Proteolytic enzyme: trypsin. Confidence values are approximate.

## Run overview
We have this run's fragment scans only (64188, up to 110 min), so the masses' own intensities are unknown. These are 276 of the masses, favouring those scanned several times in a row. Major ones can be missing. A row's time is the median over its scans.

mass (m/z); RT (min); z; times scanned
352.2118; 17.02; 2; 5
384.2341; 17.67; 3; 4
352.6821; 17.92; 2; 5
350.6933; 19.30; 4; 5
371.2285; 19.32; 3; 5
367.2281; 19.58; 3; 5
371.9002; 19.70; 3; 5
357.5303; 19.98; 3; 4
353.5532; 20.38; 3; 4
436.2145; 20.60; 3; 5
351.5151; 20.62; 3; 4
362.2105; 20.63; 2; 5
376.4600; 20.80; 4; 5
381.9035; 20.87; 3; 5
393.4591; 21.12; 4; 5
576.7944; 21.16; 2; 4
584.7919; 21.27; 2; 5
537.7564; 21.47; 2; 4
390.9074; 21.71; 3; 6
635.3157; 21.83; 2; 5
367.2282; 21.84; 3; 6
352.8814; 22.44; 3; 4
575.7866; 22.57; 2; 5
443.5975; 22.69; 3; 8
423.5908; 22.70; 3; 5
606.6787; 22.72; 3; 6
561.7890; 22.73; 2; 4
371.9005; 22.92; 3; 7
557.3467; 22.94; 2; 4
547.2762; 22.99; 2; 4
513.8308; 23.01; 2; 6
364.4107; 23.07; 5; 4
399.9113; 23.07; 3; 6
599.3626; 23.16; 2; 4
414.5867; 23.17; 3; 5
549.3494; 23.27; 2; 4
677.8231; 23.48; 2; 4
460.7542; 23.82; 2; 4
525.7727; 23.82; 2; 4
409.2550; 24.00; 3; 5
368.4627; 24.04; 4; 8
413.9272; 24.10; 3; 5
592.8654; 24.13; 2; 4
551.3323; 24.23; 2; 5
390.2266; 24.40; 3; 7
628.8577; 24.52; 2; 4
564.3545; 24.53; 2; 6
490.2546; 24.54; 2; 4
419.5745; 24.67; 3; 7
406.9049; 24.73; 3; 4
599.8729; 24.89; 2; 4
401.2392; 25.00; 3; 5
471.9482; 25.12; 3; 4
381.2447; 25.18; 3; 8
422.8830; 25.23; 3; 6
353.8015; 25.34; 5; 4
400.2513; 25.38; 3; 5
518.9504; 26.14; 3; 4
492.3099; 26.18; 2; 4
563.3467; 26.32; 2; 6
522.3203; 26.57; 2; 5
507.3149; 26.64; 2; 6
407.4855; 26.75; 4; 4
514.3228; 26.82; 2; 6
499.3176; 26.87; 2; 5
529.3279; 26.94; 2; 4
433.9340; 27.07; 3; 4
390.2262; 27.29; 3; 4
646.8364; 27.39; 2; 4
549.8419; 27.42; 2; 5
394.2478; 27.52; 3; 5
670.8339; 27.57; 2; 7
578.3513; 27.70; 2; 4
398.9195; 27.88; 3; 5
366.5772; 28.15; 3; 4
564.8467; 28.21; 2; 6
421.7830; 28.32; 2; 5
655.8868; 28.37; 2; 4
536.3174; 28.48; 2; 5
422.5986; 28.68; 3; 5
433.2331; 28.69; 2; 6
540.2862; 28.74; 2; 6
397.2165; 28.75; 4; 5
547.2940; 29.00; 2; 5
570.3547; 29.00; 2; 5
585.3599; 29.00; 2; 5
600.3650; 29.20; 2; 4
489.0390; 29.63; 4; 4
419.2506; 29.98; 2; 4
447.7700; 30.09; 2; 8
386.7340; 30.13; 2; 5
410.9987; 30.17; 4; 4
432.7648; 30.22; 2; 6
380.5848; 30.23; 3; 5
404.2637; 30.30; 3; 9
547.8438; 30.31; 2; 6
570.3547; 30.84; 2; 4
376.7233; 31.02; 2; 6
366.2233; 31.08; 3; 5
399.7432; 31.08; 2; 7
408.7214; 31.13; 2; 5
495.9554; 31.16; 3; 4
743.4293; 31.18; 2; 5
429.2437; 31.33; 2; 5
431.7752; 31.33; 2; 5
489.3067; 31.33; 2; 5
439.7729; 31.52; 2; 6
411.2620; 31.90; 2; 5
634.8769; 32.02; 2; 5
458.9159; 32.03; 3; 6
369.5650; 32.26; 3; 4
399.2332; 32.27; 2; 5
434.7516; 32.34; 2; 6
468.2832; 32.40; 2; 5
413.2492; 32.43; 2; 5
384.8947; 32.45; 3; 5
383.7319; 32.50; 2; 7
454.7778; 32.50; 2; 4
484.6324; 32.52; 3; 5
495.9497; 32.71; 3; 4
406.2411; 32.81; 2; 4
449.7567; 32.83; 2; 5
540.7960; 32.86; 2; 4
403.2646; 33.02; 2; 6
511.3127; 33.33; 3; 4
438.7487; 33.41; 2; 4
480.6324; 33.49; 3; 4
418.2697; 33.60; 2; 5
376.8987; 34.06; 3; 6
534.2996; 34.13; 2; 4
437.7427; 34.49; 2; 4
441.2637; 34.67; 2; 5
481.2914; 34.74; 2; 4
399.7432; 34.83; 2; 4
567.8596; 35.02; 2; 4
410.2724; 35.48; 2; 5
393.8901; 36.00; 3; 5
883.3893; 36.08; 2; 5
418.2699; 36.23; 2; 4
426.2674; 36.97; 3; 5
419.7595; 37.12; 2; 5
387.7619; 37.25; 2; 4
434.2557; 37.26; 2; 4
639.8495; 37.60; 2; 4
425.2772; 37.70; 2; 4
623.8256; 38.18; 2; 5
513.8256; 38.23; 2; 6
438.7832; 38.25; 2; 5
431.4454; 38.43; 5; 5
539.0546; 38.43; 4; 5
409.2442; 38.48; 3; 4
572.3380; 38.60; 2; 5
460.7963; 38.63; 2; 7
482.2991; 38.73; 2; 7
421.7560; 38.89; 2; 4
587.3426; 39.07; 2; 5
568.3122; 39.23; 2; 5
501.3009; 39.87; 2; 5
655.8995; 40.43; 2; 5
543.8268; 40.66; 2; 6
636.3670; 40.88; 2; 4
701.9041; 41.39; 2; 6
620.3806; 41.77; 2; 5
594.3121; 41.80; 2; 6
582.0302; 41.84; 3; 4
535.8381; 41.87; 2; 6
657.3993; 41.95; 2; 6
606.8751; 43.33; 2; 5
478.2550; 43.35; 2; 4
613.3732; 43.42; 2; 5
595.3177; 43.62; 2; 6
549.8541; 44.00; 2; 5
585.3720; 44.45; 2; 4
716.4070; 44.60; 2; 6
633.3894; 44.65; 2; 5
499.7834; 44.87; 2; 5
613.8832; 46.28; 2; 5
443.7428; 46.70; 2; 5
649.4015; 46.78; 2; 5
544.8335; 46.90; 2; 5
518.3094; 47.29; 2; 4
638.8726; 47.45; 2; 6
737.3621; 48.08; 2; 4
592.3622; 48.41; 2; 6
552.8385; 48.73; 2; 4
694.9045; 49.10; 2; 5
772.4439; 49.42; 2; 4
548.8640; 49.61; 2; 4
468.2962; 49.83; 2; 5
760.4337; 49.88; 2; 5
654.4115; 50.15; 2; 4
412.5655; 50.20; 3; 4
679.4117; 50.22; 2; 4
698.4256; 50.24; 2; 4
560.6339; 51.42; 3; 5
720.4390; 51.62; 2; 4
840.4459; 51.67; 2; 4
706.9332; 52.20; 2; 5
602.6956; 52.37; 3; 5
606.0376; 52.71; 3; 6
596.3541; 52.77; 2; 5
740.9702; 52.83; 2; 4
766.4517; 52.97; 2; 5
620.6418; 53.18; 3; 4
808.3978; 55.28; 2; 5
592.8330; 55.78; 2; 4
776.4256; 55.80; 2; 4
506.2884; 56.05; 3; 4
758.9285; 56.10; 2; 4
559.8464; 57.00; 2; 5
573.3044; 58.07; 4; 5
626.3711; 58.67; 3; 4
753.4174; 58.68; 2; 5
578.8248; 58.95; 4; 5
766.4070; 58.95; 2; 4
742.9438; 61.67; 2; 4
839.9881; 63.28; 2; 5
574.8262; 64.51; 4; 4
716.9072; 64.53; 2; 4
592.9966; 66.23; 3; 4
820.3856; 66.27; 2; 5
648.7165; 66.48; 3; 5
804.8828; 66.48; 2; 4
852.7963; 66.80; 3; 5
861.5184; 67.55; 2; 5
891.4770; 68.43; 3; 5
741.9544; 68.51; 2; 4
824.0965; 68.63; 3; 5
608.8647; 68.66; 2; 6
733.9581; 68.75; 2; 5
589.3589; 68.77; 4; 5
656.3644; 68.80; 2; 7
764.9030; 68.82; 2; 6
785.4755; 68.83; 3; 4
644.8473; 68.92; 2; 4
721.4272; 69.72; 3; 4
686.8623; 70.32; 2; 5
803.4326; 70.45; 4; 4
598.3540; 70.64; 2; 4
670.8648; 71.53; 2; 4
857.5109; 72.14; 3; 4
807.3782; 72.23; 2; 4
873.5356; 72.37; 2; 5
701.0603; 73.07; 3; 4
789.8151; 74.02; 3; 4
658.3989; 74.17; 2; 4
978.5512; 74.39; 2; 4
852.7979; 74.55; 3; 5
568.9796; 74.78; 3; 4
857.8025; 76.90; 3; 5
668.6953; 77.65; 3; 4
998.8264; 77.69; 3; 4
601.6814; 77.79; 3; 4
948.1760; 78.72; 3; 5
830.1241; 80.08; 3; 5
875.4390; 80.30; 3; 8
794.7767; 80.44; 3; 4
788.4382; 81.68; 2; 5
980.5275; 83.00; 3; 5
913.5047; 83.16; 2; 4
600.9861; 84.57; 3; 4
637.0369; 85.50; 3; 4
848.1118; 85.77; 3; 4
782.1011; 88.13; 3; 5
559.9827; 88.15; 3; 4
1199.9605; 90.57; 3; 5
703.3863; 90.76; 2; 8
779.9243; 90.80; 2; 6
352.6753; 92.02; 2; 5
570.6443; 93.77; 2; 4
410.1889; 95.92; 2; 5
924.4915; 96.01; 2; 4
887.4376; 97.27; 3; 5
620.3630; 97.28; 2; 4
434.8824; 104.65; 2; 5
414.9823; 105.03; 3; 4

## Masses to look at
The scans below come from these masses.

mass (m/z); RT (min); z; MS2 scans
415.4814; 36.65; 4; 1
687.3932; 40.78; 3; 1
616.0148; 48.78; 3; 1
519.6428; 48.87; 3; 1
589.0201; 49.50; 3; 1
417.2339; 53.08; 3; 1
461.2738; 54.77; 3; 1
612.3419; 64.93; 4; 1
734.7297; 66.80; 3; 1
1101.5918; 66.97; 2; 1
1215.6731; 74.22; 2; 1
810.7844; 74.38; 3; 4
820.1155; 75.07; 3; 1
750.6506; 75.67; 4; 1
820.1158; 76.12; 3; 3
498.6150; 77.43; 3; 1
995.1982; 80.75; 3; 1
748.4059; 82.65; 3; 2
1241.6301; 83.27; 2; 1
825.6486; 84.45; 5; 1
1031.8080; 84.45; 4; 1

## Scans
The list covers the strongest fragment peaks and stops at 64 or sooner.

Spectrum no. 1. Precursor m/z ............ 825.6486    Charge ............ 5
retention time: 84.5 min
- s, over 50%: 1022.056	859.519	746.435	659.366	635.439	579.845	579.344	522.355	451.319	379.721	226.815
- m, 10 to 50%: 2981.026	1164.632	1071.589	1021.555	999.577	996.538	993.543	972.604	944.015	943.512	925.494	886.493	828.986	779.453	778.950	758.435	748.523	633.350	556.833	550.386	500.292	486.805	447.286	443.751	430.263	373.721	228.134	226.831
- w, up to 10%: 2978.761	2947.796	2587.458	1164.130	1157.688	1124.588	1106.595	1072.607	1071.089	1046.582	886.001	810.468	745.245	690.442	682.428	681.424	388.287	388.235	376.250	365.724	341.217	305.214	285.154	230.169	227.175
Annotation:
m/z 305.214: intact tag
m/z 341.217: VQL internal
m/z 376.250: b1
m/z 447.286: b2
m/z 451.319: y1
m/z 522.355: y2
m/z 635.439: y3
m/z 659.366: b4
m/z 748.523: y4
m/z 758.435: b5
m/z 886.493: b6
m/z 999.577: b7
Best candidate: [+304.2071]-AAPDVQLLMNDSQNDQSK[+304.2071]QNDQIDVLLAK[+304.2071]
Confidence: strong
Also possible: nothing close
Probably mixed in: [+304.2071]-AEGALLINAVGVDDVK[+304.2071]QADEMVK[+304.2071], charge 4, m/z 825.22; its peaks: y2 550.386, b4 633.350, y3 681.424, b5 746.435, y4 810.468, b6 859.519, y5 925.494, b7 972.604, y6 996.538, y7 1124.588, b9 1157.688

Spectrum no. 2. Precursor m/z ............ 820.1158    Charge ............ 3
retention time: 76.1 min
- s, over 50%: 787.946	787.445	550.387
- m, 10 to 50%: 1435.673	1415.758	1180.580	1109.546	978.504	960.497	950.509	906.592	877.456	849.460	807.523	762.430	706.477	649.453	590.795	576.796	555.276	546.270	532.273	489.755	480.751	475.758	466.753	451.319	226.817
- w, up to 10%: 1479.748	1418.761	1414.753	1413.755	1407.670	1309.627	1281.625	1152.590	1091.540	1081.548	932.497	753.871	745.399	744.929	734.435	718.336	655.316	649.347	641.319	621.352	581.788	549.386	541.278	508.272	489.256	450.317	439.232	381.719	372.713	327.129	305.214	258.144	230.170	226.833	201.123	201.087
Annotation:
m/z 258.144: VTG internal
m/z 305.214: intact tag
m/z 451.319: y1
m/z 550.387: y2
m/z 621.352: a3
m/z 649.347: b3
m/z 649.453: y3
m/z 706.477: y4
m/z 734.435: a4
m/z 745.399: b4-NH3
m/z 762.430: b4
m/z 807.523: y5
m/z 849.460: a5
m/z 877.456: b5
m/z 906.592: y6
m/z 950.509: a6
m/z 960.497: b6-H2O
m/z 978.504: b6
m/z 1081.548: a7
m/z 1091.540: b7-H2O
m/z 1109.546: b7
m/z 1152.590: a8
m/z 1180.580: b8
m/z 1281.625: a9
m/z 1309.627: b9
m/z 1435.673: b11-H2O
Best candidate: [+304.2071]-S[+27.9949]QTLDTMAEGSVVTGVVK[+304.2071]
Confidence: weak
Also possible: [+304.2071]-SQT[+27.9949]LDTMAEGSVVTGVVK[+304.2071] [very weak]
These differ only in where the modification sits.

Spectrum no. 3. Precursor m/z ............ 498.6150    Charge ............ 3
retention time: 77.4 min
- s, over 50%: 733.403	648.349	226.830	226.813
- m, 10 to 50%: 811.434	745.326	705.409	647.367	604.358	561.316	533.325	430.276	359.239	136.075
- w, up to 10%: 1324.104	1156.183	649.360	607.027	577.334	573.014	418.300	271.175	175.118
Annotation:
m/z 175.118: y1
m/z 271.175: y2-NH3
m/z 359.239: y3
m/z 418.300: b1
m/z 430.276: y4
m/z 533.325: b2
m/z 561.316: y5
m/z 604.358: b3
m/z 648.349: y6
m/z 705.409: a4
m/z 733.403: b4
Best candidate: [+304.2071]-IDAELSMAALR
Confidence: very strong
Also possible: nothing close

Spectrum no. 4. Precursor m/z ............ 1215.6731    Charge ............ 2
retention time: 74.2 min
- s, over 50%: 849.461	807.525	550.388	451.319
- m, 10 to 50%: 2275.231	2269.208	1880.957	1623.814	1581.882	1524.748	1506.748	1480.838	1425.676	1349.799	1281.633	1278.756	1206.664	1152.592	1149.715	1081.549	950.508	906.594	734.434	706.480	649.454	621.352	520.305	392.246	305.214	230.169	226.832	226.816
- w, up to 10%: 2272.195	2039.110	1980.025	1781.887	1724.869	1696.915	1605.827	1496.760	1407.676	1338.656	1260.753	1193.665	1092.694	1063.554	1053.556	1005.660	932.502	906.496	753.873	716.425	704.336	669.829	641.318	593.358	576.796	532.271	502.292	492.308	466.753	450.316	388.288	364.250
Annotation:
m/z 305.214: intact tag
m/z 364.250: a1
m/z 392.246: b1
m/z 451.319: y1
m/z 492.308: a2
m/z 502.292: b2-H2O
m/z 520.305: b2
m/z 550.388: y2
m/z 593.358: a3
m/z 621.352: b3
m/z 649.454: y3
m/z 706.480: y4
m/z 716.425: b4-H2O
m/z 734.434: b4
m/z 807.525: y5
m/z 849.461: b5
m/z 906.594: y6
m/z 932.502: b6-H2O
m/z 950.508: b6
m/z 1005.660: y7
m/z 1053.556: a7
m/z 1081.549: b7
m/z 1092.694: y8
m/z 1149.715: y9
m/z 1152.592: b8
m/z 1206.664: prec-H2O^2
m/z 1260.753: y10-H2O
m/z 1278.756: y10
m/z 1281.633: b9
m/z 1338.656: b10
m/z 1349.799: y11
m/z 1407.676: b11-H2O
m/z 1425.676: b11
m/z 1480.838: y12
m/z 1496.760: a12
m/z 1506.748: b12-H2O
m/z 1524.748: b12
m/z 1581.882: y13
m/z 1623.814: b13
m/z 1696.915: y14
m/z 1724.869: b14
m/z 1781.887: b15
m/z 1880.957: b16
m/z 1980.025: b17
m/z 2039.110: y17
Best candidate: [+304.2071]-SQTLDTMAEGSVVTGVVK[+304.2071]
Confidence: very strong
Also possible: nothing close

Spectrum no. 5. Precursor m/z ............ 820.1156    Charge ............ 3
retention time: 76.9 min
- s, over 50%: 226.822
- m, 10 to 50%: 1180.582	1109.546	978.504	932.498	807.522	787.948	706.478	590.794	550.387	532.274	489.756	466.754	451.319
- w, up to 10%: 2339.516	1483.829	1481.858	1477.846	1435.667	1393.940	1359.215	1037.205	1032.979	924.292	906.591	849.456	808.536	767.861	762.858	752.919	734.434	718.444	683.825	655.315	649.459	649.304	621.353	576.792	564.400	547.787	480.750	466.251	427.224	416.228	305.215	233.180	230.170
Compared with scan 4, this peptide measures about 27.99 Da heavier. Shared peaks include that scan's b4, b5, y1, y2, y3, y4, y5 and y6. Moved by the same mass: that scan's b6 to 978.504, b7 to 1109.546, b8 to 1180.582.
Annotation:
m/z 305.215: intact tag
m/z 451.319: y1
m/z 550.387: y2
m/z 621.353: b3
m/z 649.459: y3
m/z 706.478: y4
m/z 734.434: b4
m/z 807.522: y5
m/z 849.456: b5
m/z 906.591: y6
m/z 978.504: b6
m/z 1109.546: b7
m/z 1180.582: b8
m/z 1435.667: b11-H2O
Best candidate: [+304.2071]-SQTLDT[+27.9949]MAEGSVVTGVVK[+304.2071]
Confidence: strong
Also possible: nothing close

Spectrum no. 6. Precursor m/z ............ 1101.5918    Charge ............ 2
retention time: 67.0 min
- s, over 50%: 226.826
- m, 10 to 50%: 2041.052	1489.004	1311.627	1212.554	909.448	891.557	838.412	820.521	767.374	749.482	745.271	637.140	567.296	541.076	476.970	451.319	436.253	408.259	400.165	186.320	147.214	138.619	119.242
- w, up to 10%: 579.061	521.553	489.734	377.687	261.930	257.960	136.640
Annotation:
m/z 408.259: a1
m/z 436.253: b1
m/z 451.319: y1
m/z 567.296: b2
m/z 749.482: y4
m/z 767.374: b4
m/z 820.521: y5
m/z 838.412: b5
m/z 891.557: y6
m/z 909.448: b6
m/z 1212.554: b9
m/z 1311.627: b10
Best candidate: [+304.2071]-MMAEAASTDVAAGQIK[+304.2071]
Confidence: very strong
Also possible: nothing close

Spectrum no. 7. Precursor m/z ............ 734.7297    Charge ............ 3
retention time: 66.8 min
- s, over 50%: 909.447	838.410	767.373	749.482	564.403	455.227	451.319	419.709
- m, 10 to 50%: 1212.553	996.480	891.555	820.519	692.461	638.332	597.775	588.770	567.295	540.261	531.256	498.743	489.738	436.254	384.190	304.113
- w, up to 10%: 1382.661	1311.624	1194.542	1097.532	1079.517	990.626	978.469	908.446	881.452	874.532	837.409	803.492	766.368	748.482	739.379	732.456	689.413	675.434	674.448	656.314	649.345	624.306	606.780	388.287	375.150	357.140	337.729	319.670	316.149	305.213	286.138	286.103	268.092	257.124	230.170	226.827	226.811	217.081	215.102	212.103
The same neutral mass as scan 6, at another charge and at about the same time. Recurring here: scan 6's b5, b6, b9, b10, y1, y4, y5 and y6.
Annotation:
m/z 215.102: DV internal
m/z 217.081: TD internal
m/z 257.124: AGQ internal
m/z 286.103: STD-H2O internal
m/z 286.138: DVA internal
m/z 304.113: STD internal
m/z 305.213: intact tag
m/z 316.149: TDV internal
m/z 375.150: ASTD internal
m/z 436.254: b1
m/z 451.319: y1
m/z 564.403: y2
m/z 567.295: b2
m/z 638.332: b3
m/z 674.448: y3-H2O
m/z 675.434: y3-NH3
m/z 692.461: y3
m/z 732.456: y4-NH3
m/z 739.379: a4
m/z 749.482: y4
m/z 767.373: b4
m/z 803.492: y5-NH3
m/z 820.519: y5
m/z 838.410: b5
m/z 874.532: y6-NH3
m/z 881.452: a6
m/z 891.555: y6
m/z 909.447: b6
m/z 978.469: b7-H2O
m/z 990.626: y7
m/z 996.480: b7
m/z 1079.517: b8-H2O
m/z 1097.532: b8
m/z 1194.542: b9-H2O
m/z 1212.553: b9
m/z 1311.624: b10
m/z 1382.661: b11
Best candidate: [+304.2071]-MMAEAASTDVAAGQIK[+304.2071]
Confidence: very strong
Also possible: nothing close

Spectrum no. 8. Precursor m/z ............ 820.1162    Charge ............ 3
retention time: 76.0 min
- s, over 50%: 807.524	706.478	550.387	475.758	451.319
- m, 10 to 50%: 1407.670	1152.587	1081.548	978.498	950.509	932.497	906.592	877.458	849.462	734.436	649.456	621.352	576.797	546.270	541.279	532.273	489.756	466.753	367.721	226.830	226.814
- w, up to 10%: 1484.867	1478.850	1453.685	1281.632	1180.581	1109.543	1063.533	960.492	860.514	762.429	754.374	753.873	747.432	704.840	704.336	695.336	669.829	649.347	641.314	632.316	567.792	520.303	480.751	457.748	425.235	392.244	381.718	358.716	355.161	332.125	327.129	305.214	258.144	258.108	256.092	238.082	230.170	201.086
Same precursor as scan 5. A modification may sit on another residue here, which would move the fragments between the two sites. Recurring here: that scan's b4, b5, y1, y2, y3, y4, y5 and y6.
Annotation:
m/z 201.086: AE internal
m/z 258.108: AEG internal
m/z 258.144: VTG internal
m/z 305.214: intact tag
m/z 332.125: MAE internal
m/z 392.244: b1
m/z 451.319: y1
m/z 520.303: b2
m/z 550.387: y2
m/z 621.352: b3
m/z 649.456: y3
m/z 706.478: y4
m/z 734.436: b4
m/z 807.524: y5
m/z 849.462: b5
m/z 906.592: y6
m/z 932.497: b6-H2O
m/z 950.509: b6
m/z 1063.533: b7-H2O
m/z 1081.548: b7
m/z 1152.587: b8
m/z 1281.632: b9
m/z 1453.685: b11
Best candidate: [+304.2071]-SQTLDTMAEGS[+27.9949]VVTGVVK[+304.2071]
Confidence: strong
Also possible: nothing close

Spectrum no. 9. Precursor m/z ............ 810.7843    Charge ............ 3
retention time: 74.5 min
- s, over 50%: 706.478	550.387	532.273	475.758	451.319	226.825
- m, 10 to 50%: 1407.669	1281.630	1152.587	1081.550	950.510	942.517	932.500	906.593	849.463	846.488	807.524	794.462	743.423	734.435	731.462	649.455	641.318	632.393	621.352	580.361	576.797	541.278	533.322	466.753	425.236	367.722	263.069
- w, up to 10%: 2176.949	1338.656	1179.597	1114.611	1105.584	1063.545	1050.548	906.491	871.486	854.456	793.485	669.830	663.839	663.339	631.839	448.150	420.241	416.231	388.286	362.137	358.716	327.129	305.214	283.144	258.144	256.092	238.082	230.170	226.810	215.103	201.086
Same neutral mass as scan 4, at another charge and at about the same time. Shared peaks include that scan's b9, b10, y1, y2, y3, y4, y5 and y6.
Annotation:
m/z 201.086: AE internal
m/z 258.144: VTG internal
m/z 305.214: intact tag
m/z 451.319: y1
m/z 550.387: y2
m/z 621.352: b3
m/z 649.455: y3
m/z 706.478: y4
m/z 734.435: b4
m/z 807.524: y5
m/z 849.463: b5
m/z 906.593: y6
m/z 932.500: b6-H2O
m/z 950.510: b6
m/z 1063.545: b7-H2O
m/z 1081.550: b7
m/z 1152.587: b8
m/z 1281.630: b9
m/z 1338.656: b10
m/z 1407.669: b11-H2O
Best candidate: [+304.2071]-SQTLDTMAEGSVVTGVVK[+304.2071]
Confidence: very strong
Also possible: nothing close
Probably mixed in: [+304.2071]-DLVVDM[+15.9949]GQFYAQYEK[+304.2071], charge 3, m/z 810.75; its peaks: b2 533.322, y2 580.361, b3 632.393, b4 731.462, y3 743.423, b5 846.488, y4 871.486, y5 942.517, b7 1050.548, y6 1105.584

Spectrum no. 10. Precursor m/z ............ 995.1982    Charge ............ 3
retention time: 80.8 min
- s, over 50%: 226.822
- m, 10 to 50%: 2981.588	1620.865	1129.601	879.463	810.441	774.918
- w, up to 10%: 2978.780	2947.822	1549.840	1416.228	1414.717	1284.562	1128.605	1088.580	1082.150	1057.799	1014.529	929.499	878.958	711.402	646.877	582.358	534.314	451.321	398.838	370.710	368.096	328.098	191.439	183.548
Annotation:
m/z 451.321: y1
m/z 582.358: y2
m/z 711.402: y3
m/z 774.918: b10^2
m/z 810.441: b11^2
m/z 878.958: b12^2
m/z 879.463: b12^2 M+1
m/z 1128.605: y7
m/z 1129.601: y7 M+1
Best candidate: [+304.2071]-LRPETEIFEEAHVGNFVEMK[+304.2071]
Confidence: strong
Also possible: nothing close

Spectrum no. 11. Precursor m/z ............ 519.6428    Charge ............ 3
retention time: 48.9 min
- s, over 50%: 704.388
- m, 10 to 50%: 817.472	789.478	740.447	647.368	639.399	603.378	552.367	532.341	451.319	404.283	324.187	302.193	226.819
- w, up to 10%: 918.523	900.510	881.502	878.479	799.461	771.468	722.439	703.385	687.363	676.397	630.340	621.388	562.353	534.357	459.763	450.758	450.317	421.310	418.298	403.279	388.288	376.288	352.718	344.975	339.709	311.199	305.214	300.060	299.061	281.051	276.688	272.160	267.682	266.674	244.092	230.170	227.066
Annotation:
m/z 244.092: QD internal
m/z 267.682: y2-H2O^2
m/z 272.160: GIT internal
m/z 276.688: y2^2
m/z 305.214: intact tag
m/z 311.199: y3-H2O^2
m/z 376.288: a1
m/z 404.283: b1
m/z 451.319: y1
m/z 532.341: b2
m/z 534.357: y2-H2O
m/z 552.367: y2
m/z 621.388: y3-H2O
m/z 630.340: b3-NH3
m/z 639.399: y3
m/z 647.368: b3
m/z 676.397: a4
m/z 687.363: b4-NH3
m/z 704.388: b4
m/z 722.439: y4-H2O
m/z 740.447: y4
m/z 789.478: a5
m/z 799.461: b5-H2O
m/z 817.472: b5
m/z 900.510: b6-H2O
m/z 918.523: b6
Best candidate: [+304.2071]-VQDGITSTK[+304.2071]
Confidence: very strong
Also possible: nothing close

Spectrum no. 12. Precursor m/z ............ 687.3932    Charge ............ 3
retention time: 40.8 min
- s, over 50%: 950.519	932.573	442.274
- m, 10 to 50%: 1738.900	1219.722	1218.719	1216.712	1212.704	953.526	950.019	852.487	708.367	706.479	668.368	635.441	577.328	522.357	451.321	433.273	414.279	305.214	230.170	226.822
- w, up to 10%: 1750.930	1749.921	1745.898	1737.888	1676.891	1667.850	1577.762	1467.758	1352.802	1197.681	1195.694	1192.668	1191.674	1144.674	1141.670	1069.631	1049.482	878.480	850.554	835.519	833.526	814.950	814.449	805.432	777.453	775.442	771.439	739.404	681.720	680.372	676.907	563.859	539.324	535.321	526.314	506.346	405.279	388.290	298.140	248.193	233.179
Annotation:
m/z 305.214: intact tag
m/z 405.279: a1
m/z 433.273: b1
m/z 451.321: y1
m/z 506.346: y3^2
m/z 563.859: y4^2
m/z 577.328: b3
m/z 676.907: y6^2
m/z 680.372: a4
m/z 681.720: prec-NH3^3
m/z 708.367: b4
m/z 814.449: y9^2
m/z 814.950: y9^2 M+1
m/z 1049.482: b7
m/z 1352.802: y6
Best candidate: [+304.2071]-QGSMPEDQK[+304.2071]K[+304.2071]
Confidence: strong
Also possible: nothing close

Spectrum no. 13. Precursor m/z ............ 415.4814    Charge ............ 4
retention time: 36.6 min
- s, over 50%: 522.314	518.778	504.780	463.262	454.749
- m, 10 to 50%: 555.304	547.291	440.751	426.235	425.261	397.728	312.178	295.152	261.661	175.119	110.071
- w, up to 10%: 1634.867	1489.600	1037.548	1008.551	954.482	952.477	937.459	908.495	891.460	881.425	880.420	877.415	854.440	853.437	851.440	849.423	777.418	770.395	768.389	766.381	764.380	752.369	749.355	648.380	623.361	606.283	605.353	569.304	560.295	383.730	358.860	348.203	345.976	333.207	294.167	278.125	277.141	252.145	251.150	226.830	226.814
Annotation:
m/z 110.071: immonium H
m/z 175.119: y1
m/z 251.150: LH internal
m/z 261.661: y4^2
m/z 294.167: y2-H2O
m/z 295.152: y2-NH3
m/z 312.178: y2
m/z 333.207: b3^2
m/z 348.203: PLH internal
m/z 397.728: b4^2
m/z 425.261: y3
m/z 426.235: b5^2
m/z 454.749: b6^2
m/z 518.778: b7^2
m/z 522.314: y4
m/z 560.295: b8-H2O^2
m/z 569.304: b8^2
m/z 605.353: y5-H2O
m/z 623.361: y5
m/z 648.380: b3-NH3
m/z 777.418: b4-NH3
m/z 891.460: b6-NH3
m/z 908.495: b6
Best candidate: [+304.2071]-RGFEGGQTPLHR
Confidence: very strong
Also possible: nothing close

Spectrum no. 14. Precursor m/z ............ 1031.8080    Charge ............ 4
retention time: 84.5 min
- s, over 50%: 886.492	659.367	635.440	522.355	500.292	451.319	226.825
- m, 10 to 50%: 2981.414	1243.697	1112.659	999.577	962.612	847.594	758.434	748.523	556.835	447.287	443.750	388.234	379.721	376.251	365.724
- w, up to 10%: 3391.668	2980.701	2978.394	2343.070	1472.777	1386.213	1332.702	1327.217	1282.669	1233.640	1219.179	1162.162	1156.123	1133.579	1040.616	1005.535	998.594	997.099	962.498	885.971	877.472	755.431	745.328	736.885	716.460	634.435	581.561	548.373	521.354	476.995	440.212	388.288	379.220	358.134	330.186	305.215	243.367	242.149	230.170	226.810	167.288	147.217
Same neutral mass as scan 1, in a different charge state and at about the same time. The peaks in common include that scan's b4, b5, b6, b7, y1, y2, y3 and y4.
Annotation:
m/z 242.149: QL internal
m/z 305.215: intact tag
m/z 358.134: QND internal
m/z 376.251: b1
m/z 440.212: PDVQ internal
m/z 447.287: b2
m/z 451.319: y1
m/z 522.355: y2
m/z 635.440: y3
m/z 659.367: b4
m/z 748.523: y4
m/z 758.434: b5
m/z 847.594: y5
m/z 886.492: b6
m/z 962.612: y6
m/z 997.099: y12^2
m/z 999.577: b7
m/z 1040.616: y13^2
m/z 1112.659: b8
m/z 1162.162: y15^2
m/z 1219.179: y16^2
m/z 1243.697: b9
m/z 1282.669: b18^2
m/z 1472.777: b11
Best candidate: [+304.2071]-AAPDVQLLMNDSQNDQSK[+304.2071]QNDQIDVLLAK[+304.2071]
Confidence: very strong
Also possible: nothing close

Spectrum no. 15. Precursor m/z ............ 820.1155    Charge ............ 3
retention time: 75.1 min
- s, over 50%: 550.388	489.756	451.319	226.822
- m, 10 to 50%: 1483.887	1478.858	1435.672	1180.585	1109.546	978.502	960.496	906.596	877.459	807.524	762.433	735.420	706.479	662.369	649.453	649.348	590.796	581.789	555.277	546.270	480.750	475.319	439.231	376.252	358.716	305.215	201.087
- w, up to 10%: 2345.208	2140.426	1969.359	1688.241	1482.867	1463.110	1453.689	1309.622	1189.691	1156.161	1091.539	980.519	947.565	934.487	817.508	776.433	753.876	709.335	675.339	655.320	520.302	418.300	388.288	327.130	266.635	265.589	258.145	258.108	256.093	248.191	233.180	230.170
Same precursor as scan 5, but 2 min earlier. A modification may sit on another residue here, which would move the fragments between the two sites. Recurring here: that scan's b7, b8, y1, y2, y3, y4, y5 and y6.
Annotation:
m/z 201.087: AE internal
m/z 258.108: QT[+27.9949] internal
m/z 258.145: VTG internal
m/z 305.215: intact tag
m/z 451.319: y1
m/z 520.302: b2
m/z 550.388: y2
m/z 649.348: b3
m/z 649.453: y3
m/z 706.479: y4
m/z 762.433: b4
m/z 807.524: y5
m/z 877.459: b5
m/z 906.596: y6
m/z 960.496: b6-H2O
m/z 978.502: b6
m/z 1091.539: b7-H2O
m/z 1109.546: b7
m/z 1180.585: b8
m/z 1309.622: b9
m/z 1435.672: b11-H2O
m/z 1453.689: b11
Best candidate: [+304.2071]-SQT[+27.9949]LDTMAEGSVVTGVVK[+304.2071]
Confidence: moderate
Also possible: [+304.2071]-S[+27.9949]QTLDTMAEGSVVTGVVK[+304.2071] [very weak]
These differ only in where the modification sits.

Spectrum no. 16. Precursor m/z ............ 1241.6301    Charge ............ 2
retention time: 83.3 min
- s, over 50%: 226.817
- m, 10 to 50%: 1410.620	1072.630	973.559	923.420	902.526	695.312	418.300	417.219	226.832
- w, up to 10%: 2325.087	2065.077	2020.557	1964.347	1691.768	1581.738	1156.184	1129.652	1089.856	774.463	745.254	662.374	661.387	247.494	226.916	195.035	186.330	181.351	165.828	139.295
Annotation:
m/z 417.219: y3
m/z 418.300: b1
m/z 661.387: b3
m/z 695.312: y5
m/z 774.463: b4
m/z 902.526: b5
m/z 923.420: y7
m/z 973.559: b6
m/z 1072.630: b7
m/z 1129.652: b8
m/z 1410.620: y12
m/z 1691.768: y15-NH3
Best candidate: [+304.2071]-LENLQAVGPAFDLDYDQNR
Confidence: very strong
Also possible: nothing close

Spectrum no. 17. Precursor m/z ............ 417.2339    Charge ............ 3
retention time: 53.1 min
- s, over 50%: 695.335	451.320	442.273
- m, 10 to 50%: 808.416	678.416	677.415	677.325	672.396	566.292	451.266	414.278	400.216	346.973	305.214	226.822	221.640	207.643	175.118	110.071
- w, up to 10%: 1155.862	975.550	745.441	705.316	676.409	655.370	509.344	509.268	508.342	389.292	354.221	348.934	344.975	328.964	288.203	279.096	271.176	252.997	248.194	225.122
Annotation:
m/z 110.071: immonium H
m/z 175.118: y1
m/z 221.640: b1^2
m/z 271.176: y2-NH3
m/z 279.096: DY internal
m/z 288.203: y2
m/z 305.214: intact tag
m/z 400.216: b4^2
m/z 414.278: a1
m/z 442.273: b1
m/z 451.266: y3
m/z 566.292: y4
m/z 677.325: y5-H2O
m/z 695.335: y5
m/z 808.416: y6
Best candidate: [+304.2071]-HIEDYLR
Confidence: very strong
Also possible: nothing close

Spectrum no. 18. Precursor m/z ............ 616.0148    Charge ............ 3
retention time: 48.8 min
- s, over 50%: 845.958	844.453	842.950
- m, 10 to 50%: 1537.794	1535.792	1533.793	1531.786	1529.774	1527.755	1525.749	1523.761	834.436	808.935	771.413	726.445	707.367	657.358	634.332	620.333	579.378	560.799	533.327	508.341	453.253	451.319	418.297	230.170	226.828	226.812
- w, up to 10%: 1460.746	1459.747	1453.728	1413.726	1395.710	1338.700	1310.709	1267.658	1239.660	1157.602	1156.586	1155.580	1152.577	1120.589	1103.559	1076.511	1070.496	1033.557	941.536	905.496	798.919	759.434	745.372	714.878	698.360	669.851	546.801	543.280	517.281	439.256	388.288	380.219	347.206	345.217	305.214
Annotation:
m/z 305.214: intact tag
m/z 345.217: b3^2
m/z 380.219: b4-NH3^2
m/z 418.297: b1
m/z 451.319: y1
m/z 453.253: b5^2
m/z 508.341: y2
m/z 517.281: b6^2
m/z 533.327: b2
m/z 560.799: b7^2
m/z 579.378: y3
m/z 634.332: b8^2
m/z 657.358: y9^2
m/z 669.851: b9^2
m/z 698.360: b10^2
m/z 714.878: y10^2
m/z 726.445: y4
m/z 759.434: b4-NH3
m/z 905.496: b5
m/z 941.536: y6
m/z 1033.557: b6
m/z 1103.559: b7-NH3
m/z 1120.589: b7
m/z 1157.602: y8
m/z 1239.660: a8
m/z 1267.658: b8
m/z 1338.700: b9
m/z 1395.710: b10
Best candidate: [+304.2071]-IDRSEQSFAGK[+304.2071]
Confidence: very strong
Also possible: nothing close

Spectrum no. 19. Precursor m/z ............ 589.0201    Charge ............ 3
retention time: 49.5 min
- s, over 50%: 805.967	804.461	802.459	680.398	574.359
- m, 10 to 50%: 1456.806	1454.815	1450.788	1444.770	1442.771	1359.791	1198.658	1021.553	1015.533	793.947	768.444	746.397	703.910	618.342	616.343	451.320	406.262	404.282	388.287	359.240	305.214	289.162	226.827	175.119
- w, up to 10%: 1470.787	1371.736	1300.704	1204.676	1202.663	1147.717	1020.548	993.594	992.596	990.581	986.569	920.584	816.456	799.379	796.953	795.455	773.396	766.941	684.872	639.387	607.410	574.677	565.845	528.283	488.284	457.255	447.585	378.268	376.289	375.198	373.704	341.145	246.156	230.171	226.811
Annotation:
m/z 175.119: y1
m/z 246.156: y2
m/z 305.214: intact tag
m/z 341.145: PDQ internal
m/z 359.240: y3
m/z 378.268: a1
m/z 406.262: b1
m/z 488.284: y4
m/z 565.845: y7-NH3^2
m/z 574.359: y7^2
m/z 618.342: b3
m/z 639.387: b6^2
m/z 680.398: y9^2
m/z 703.910: b7^2
m/z 746.397: b4
m/z 920.584: y5
m/z 1147.717: y7
m/z 1359.791: y9
Best candidate: [+304.2071]-TPDQVK[+304.2071]EIAR
Confidence: very strong
Also possible: nothing close

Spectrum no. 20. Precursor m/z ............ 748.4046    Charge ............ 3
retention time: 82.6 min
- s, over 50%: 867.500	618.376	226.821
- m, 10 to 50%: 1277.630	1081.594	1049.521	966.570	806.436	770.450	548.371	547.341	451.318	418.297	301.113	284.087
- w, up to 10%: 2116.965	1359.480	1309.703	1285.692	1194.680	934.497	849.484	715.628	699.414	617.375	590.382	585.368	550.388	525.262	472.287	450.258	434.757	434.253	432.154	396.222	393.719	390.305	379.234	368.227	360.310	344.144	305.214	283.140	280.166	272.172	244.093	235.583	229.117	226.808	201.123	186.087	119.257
Annotation:
m/z 186.087: GQ internal
m/z 201.123: IS internal
m/z 229.117: DI internal
m/z 244.093: QD internal
m/z 272.172: y2
m/z 283.140: PAN internal
m/z 301.113: GQD internal
m/z 305.214: intact tag
m/z 344.144: DID internal
m/z 368.227: y3-NH3
m/z 390.305: a1
m/z 396.222: PANI internal
m/z 418.297: b1
m/z 432.154: MGQD internal
m/z 434.253: y8^2
m/z 472.287: y4
m/z 547.341: b2
m/z 585.368: y5
m/z 590.382: a3
m/z 618.376: b3
m/z 699.414: y6
m/z 770.450: y7
m/z 806.436: b5
m/z 849.484: y8-H2O
m/z 867.500: y8
m/z 934.497: b6
m/z 966.570: y9
m/z 1049.521: b7
m/z 1081.594: y10
m/z 1194.680: y11
m/z 1277.630: b9
m/z 1309.703: y12
Best candidate: [+304.2071]-IEAMGQDIDVPANISLPR
Confidence: very strong
Also possible: nothing close

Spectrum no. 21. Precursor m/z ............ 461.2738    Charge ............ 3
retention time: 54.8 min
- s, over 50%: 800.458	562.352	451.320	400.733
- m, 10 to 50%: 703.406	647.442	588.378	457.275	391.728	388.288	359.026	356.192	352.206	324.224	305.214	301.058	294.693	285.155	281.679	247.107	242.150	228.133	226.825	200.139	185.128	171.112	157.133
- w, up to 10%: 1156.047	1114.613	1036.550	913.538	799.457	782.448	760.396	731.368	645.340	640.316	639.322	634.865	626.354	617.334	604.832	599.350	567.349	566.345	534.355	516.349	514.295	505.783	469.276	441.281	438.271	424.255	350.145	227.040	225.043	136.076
Annotation:
m/z 157.133: a2
m/z 171.112: GI internal
m/z 185.128: b2
m/z 200.139: IN-CO internal
m/z 228.133: IN internal
m/z 242.150: b3
m/z 285.155: GIN internal
m/z 294.693: y2^2
m/z 305.214: intact tag
m/z 350.145: PDH internal
m/z 352.206: y3^2
m/z 356.192: AGIN internal
m/z 391.728: y4-H2O^2
m/z 400.733: y4^2
m/z 438.271: INIP internal
m/z 441.281: a5
m/z 451.320: y1
m/z 457.275: y5^2
m/z 469.276: b5
m/z 505.783: y6-NH3^2
m/z 514.295: y6^2
m/z 588.378: y2
m/z 599.350: y8^2
m/z 626.354: y9-NH3^2
m/z 634.865: y9^2
m/z 703.406: y3
m/z 782.448: y4-H2O
m/z 800.458: y4
m/z 913.538: y5
Best candidate: IAGINIPDHK[+304.2071]
Confidence: very strong
Also possible: nothing close

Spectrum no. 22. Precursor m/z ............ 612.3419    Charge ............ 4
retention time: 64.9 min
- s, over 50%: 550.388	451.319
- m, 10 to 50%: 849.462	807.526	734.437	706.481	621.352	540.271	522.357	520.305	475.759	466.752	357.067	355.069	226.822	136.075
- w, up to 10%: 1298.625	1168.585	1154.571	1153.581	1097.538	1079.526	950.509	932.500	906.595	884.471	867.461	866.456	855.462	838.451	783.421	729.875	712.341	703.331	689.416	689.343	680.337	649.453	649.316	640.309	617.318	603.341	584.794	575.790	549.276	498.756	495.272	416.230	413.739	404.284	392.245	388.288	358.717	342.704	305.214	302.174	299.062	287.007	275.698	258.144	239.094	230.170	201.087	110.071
Compared with scan 4, the neutral mass is about 16.01 Da heavier. Shared peaks include scan 4's b5, b6, y1, y2, y3, y4, y5 and y6. Moved by the same mass: that scan's b7 to 1097.538, b8 to 1168.585.
Annotation:
m/z 201.087: AE internal
m/z 258.144: VTG internal
m/z 275.698: y2^2
m/z 305.214: intact tag
m/z 392.245: b1
m/z 451.319: y1
m/z 520.305: b2
m/z 550.388: y2
m/z 603.341: b3-H2O
m/z 621.352: b3
m/z 649.453: y3
m/z 706.481: y4
m/z 734.437: b4
m/z 807.526: y5
m/z 849.462: b5
m/z 906.595: y6
m/z 932.500: b6-H2O
m/z 950.509: b6
m/z 1079.526: b7-H2O
m/z 1097.538: b7
m/z 1168.585: b8
Best candidate: [+304.2071]-SQTLDTM[+15.9949]AEGSVVTGVVK[+304.2071]
Confidence: very strong
Also possible: nothing close

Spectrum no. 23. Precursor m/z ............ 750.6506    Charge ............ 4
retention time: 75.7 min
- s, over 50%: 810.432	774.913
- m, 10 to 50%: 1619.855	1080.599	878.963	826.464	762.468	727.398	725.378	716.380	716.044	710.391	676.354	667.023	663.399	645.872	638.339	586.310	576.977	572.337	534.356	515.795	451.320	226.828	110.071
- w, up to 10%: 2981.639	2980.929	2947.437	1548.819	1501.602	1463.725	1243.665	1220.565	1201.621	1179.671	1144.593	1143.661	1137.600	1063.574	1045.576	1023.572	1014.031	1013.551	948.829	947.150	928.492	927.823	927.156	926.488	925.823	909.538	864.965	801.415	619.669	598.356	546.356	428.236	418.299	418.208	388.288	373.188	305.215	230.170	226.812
Relative to scan 10, the neutral mass is about 16.00 Da heavier. Shared peaks include scan 10's b10^2, b11^2, b12^2 and y1. Moved by the same mass: that scan's y2 to 598.356, y3 to 727.398, y7 to 1144.593.
Annotation:
m/z 110.071: immonium H
m/z 305.215: intact tag
m/z 418.208: VGNF internal
m/z 418.299: b1
m/z 451.320: y1
m/z 515.795: b6^2
m/z 534.356: y2-CH4SO
m/z 572.337: b7^2
m/z 586.310: b12^3
m/z 598.356: y2
m/z 638.339: b14^3
m/z 645.872: b8^2
m/z 663.399: y3-CH4SO
m/z 676.354: b15^3
m/z 710.391: b9^2
m/z 725.378: b16^3
m/z 727.398: y3
m/z 762.468: y4-CH4SO
m/z 774.913: b10^2
m/z 801.415: b18^3
m/z 810.432: b11^2
m/z 826.464: y4
m/z 878.963: b12^2
m/z 909.538: y5-CH4SO
m/z 928.492: b13^2
m/z 1013.551: b6-NH3
m/z 1014.031: b15^2
m/z 1023.572: y6-CH4SO
m/z 1080.599: y7-CH4SO
m/z 1143.661: b7
m/z 1144.593: y7
m/z 1179.671: y8-CH4SO
m/z 1201.621: b18^2
m/z 1243.665: y8
m/z 1548.819: b10
m/z 1619.855: b11
Best candidate: [+304.2071]-LRPETEIFEEAHVGNFVEM[+15.9949]K[+304.2071]
Confidence: very strong
Also possible: nothing close

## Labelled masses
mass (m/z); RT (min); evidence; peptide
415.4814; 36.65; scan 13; [+304.2071]-RGFEGGQTPLHR
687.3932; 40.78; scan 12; [+304.2071]-QGSMPEDQK[+304.2071]K[+304.2071]
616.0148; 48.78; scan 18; [+304.2071]-IDRSEQSFAGK[+304.2071]
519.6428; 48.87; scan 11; [+304.2071]-VQDGITSTK[+304.2071]
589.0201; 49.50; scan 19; [+304.2071]-TPDQVK[+304.2071]EIAR
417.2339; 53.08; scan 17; [+304.2071]-HIEDYLR
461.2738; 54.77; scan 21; IAGINIPDHK[+304.2071]
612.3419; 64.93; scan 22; [+304.2071]-SQTLDTM[+15.9949]AEGSVVTGVVK[+304.2071]
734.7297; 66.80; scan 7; [+304.2071]-MMAEAASTDVAAGQIK[+304.2071]
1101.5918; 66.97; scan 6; [+304.2071]-MMAEAASTDVAAGQIK[+304.2071]
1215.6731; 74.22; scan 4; [+304.2071]-SQTLDTMAEGSVVTGVVK[+304.2071]
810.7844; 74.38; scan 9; [+304.2071]-SQTLDTMAEGSVVTGVVK[+304.2071]
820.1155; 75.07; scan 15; [+304.2071]-SQT[+27.9949]LDTMAEGSVVTGVVK[+304.2071] (site uncertain)
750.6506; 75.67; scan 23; [+304.2071]-LRPETEIFEEAHVGNFVEM[+15.9949]K[+304.2071]
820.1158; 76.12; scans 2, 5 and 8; [+304.2071]-SQTLDT[+27.9949]MAEGSVVTGVVK[+304.2071]
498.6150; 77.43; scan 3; [+304.2071]-IDAELSMAALR
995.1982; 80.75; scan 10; [+304.2071]-LRPETEIFEEAHVGNFVEMK[+304.2071]
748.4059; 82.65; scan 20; [+304.2071]-IEAMGQDIDVPANISLPR
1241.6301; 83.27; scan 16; [+304.2071]-LENLQAVGPAFDLDYDQNR
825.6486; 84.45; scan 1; [+304.2071]-AAPDVQLLMNDSQNDQSK[+304.2071]QNDQIDVLLAK[+304.2071]
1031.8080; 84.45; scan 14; [+304.2071]-AAPDVQLLMNDSQNDQSK[+304.2071]QNDQIDVLLAK[+304.2071]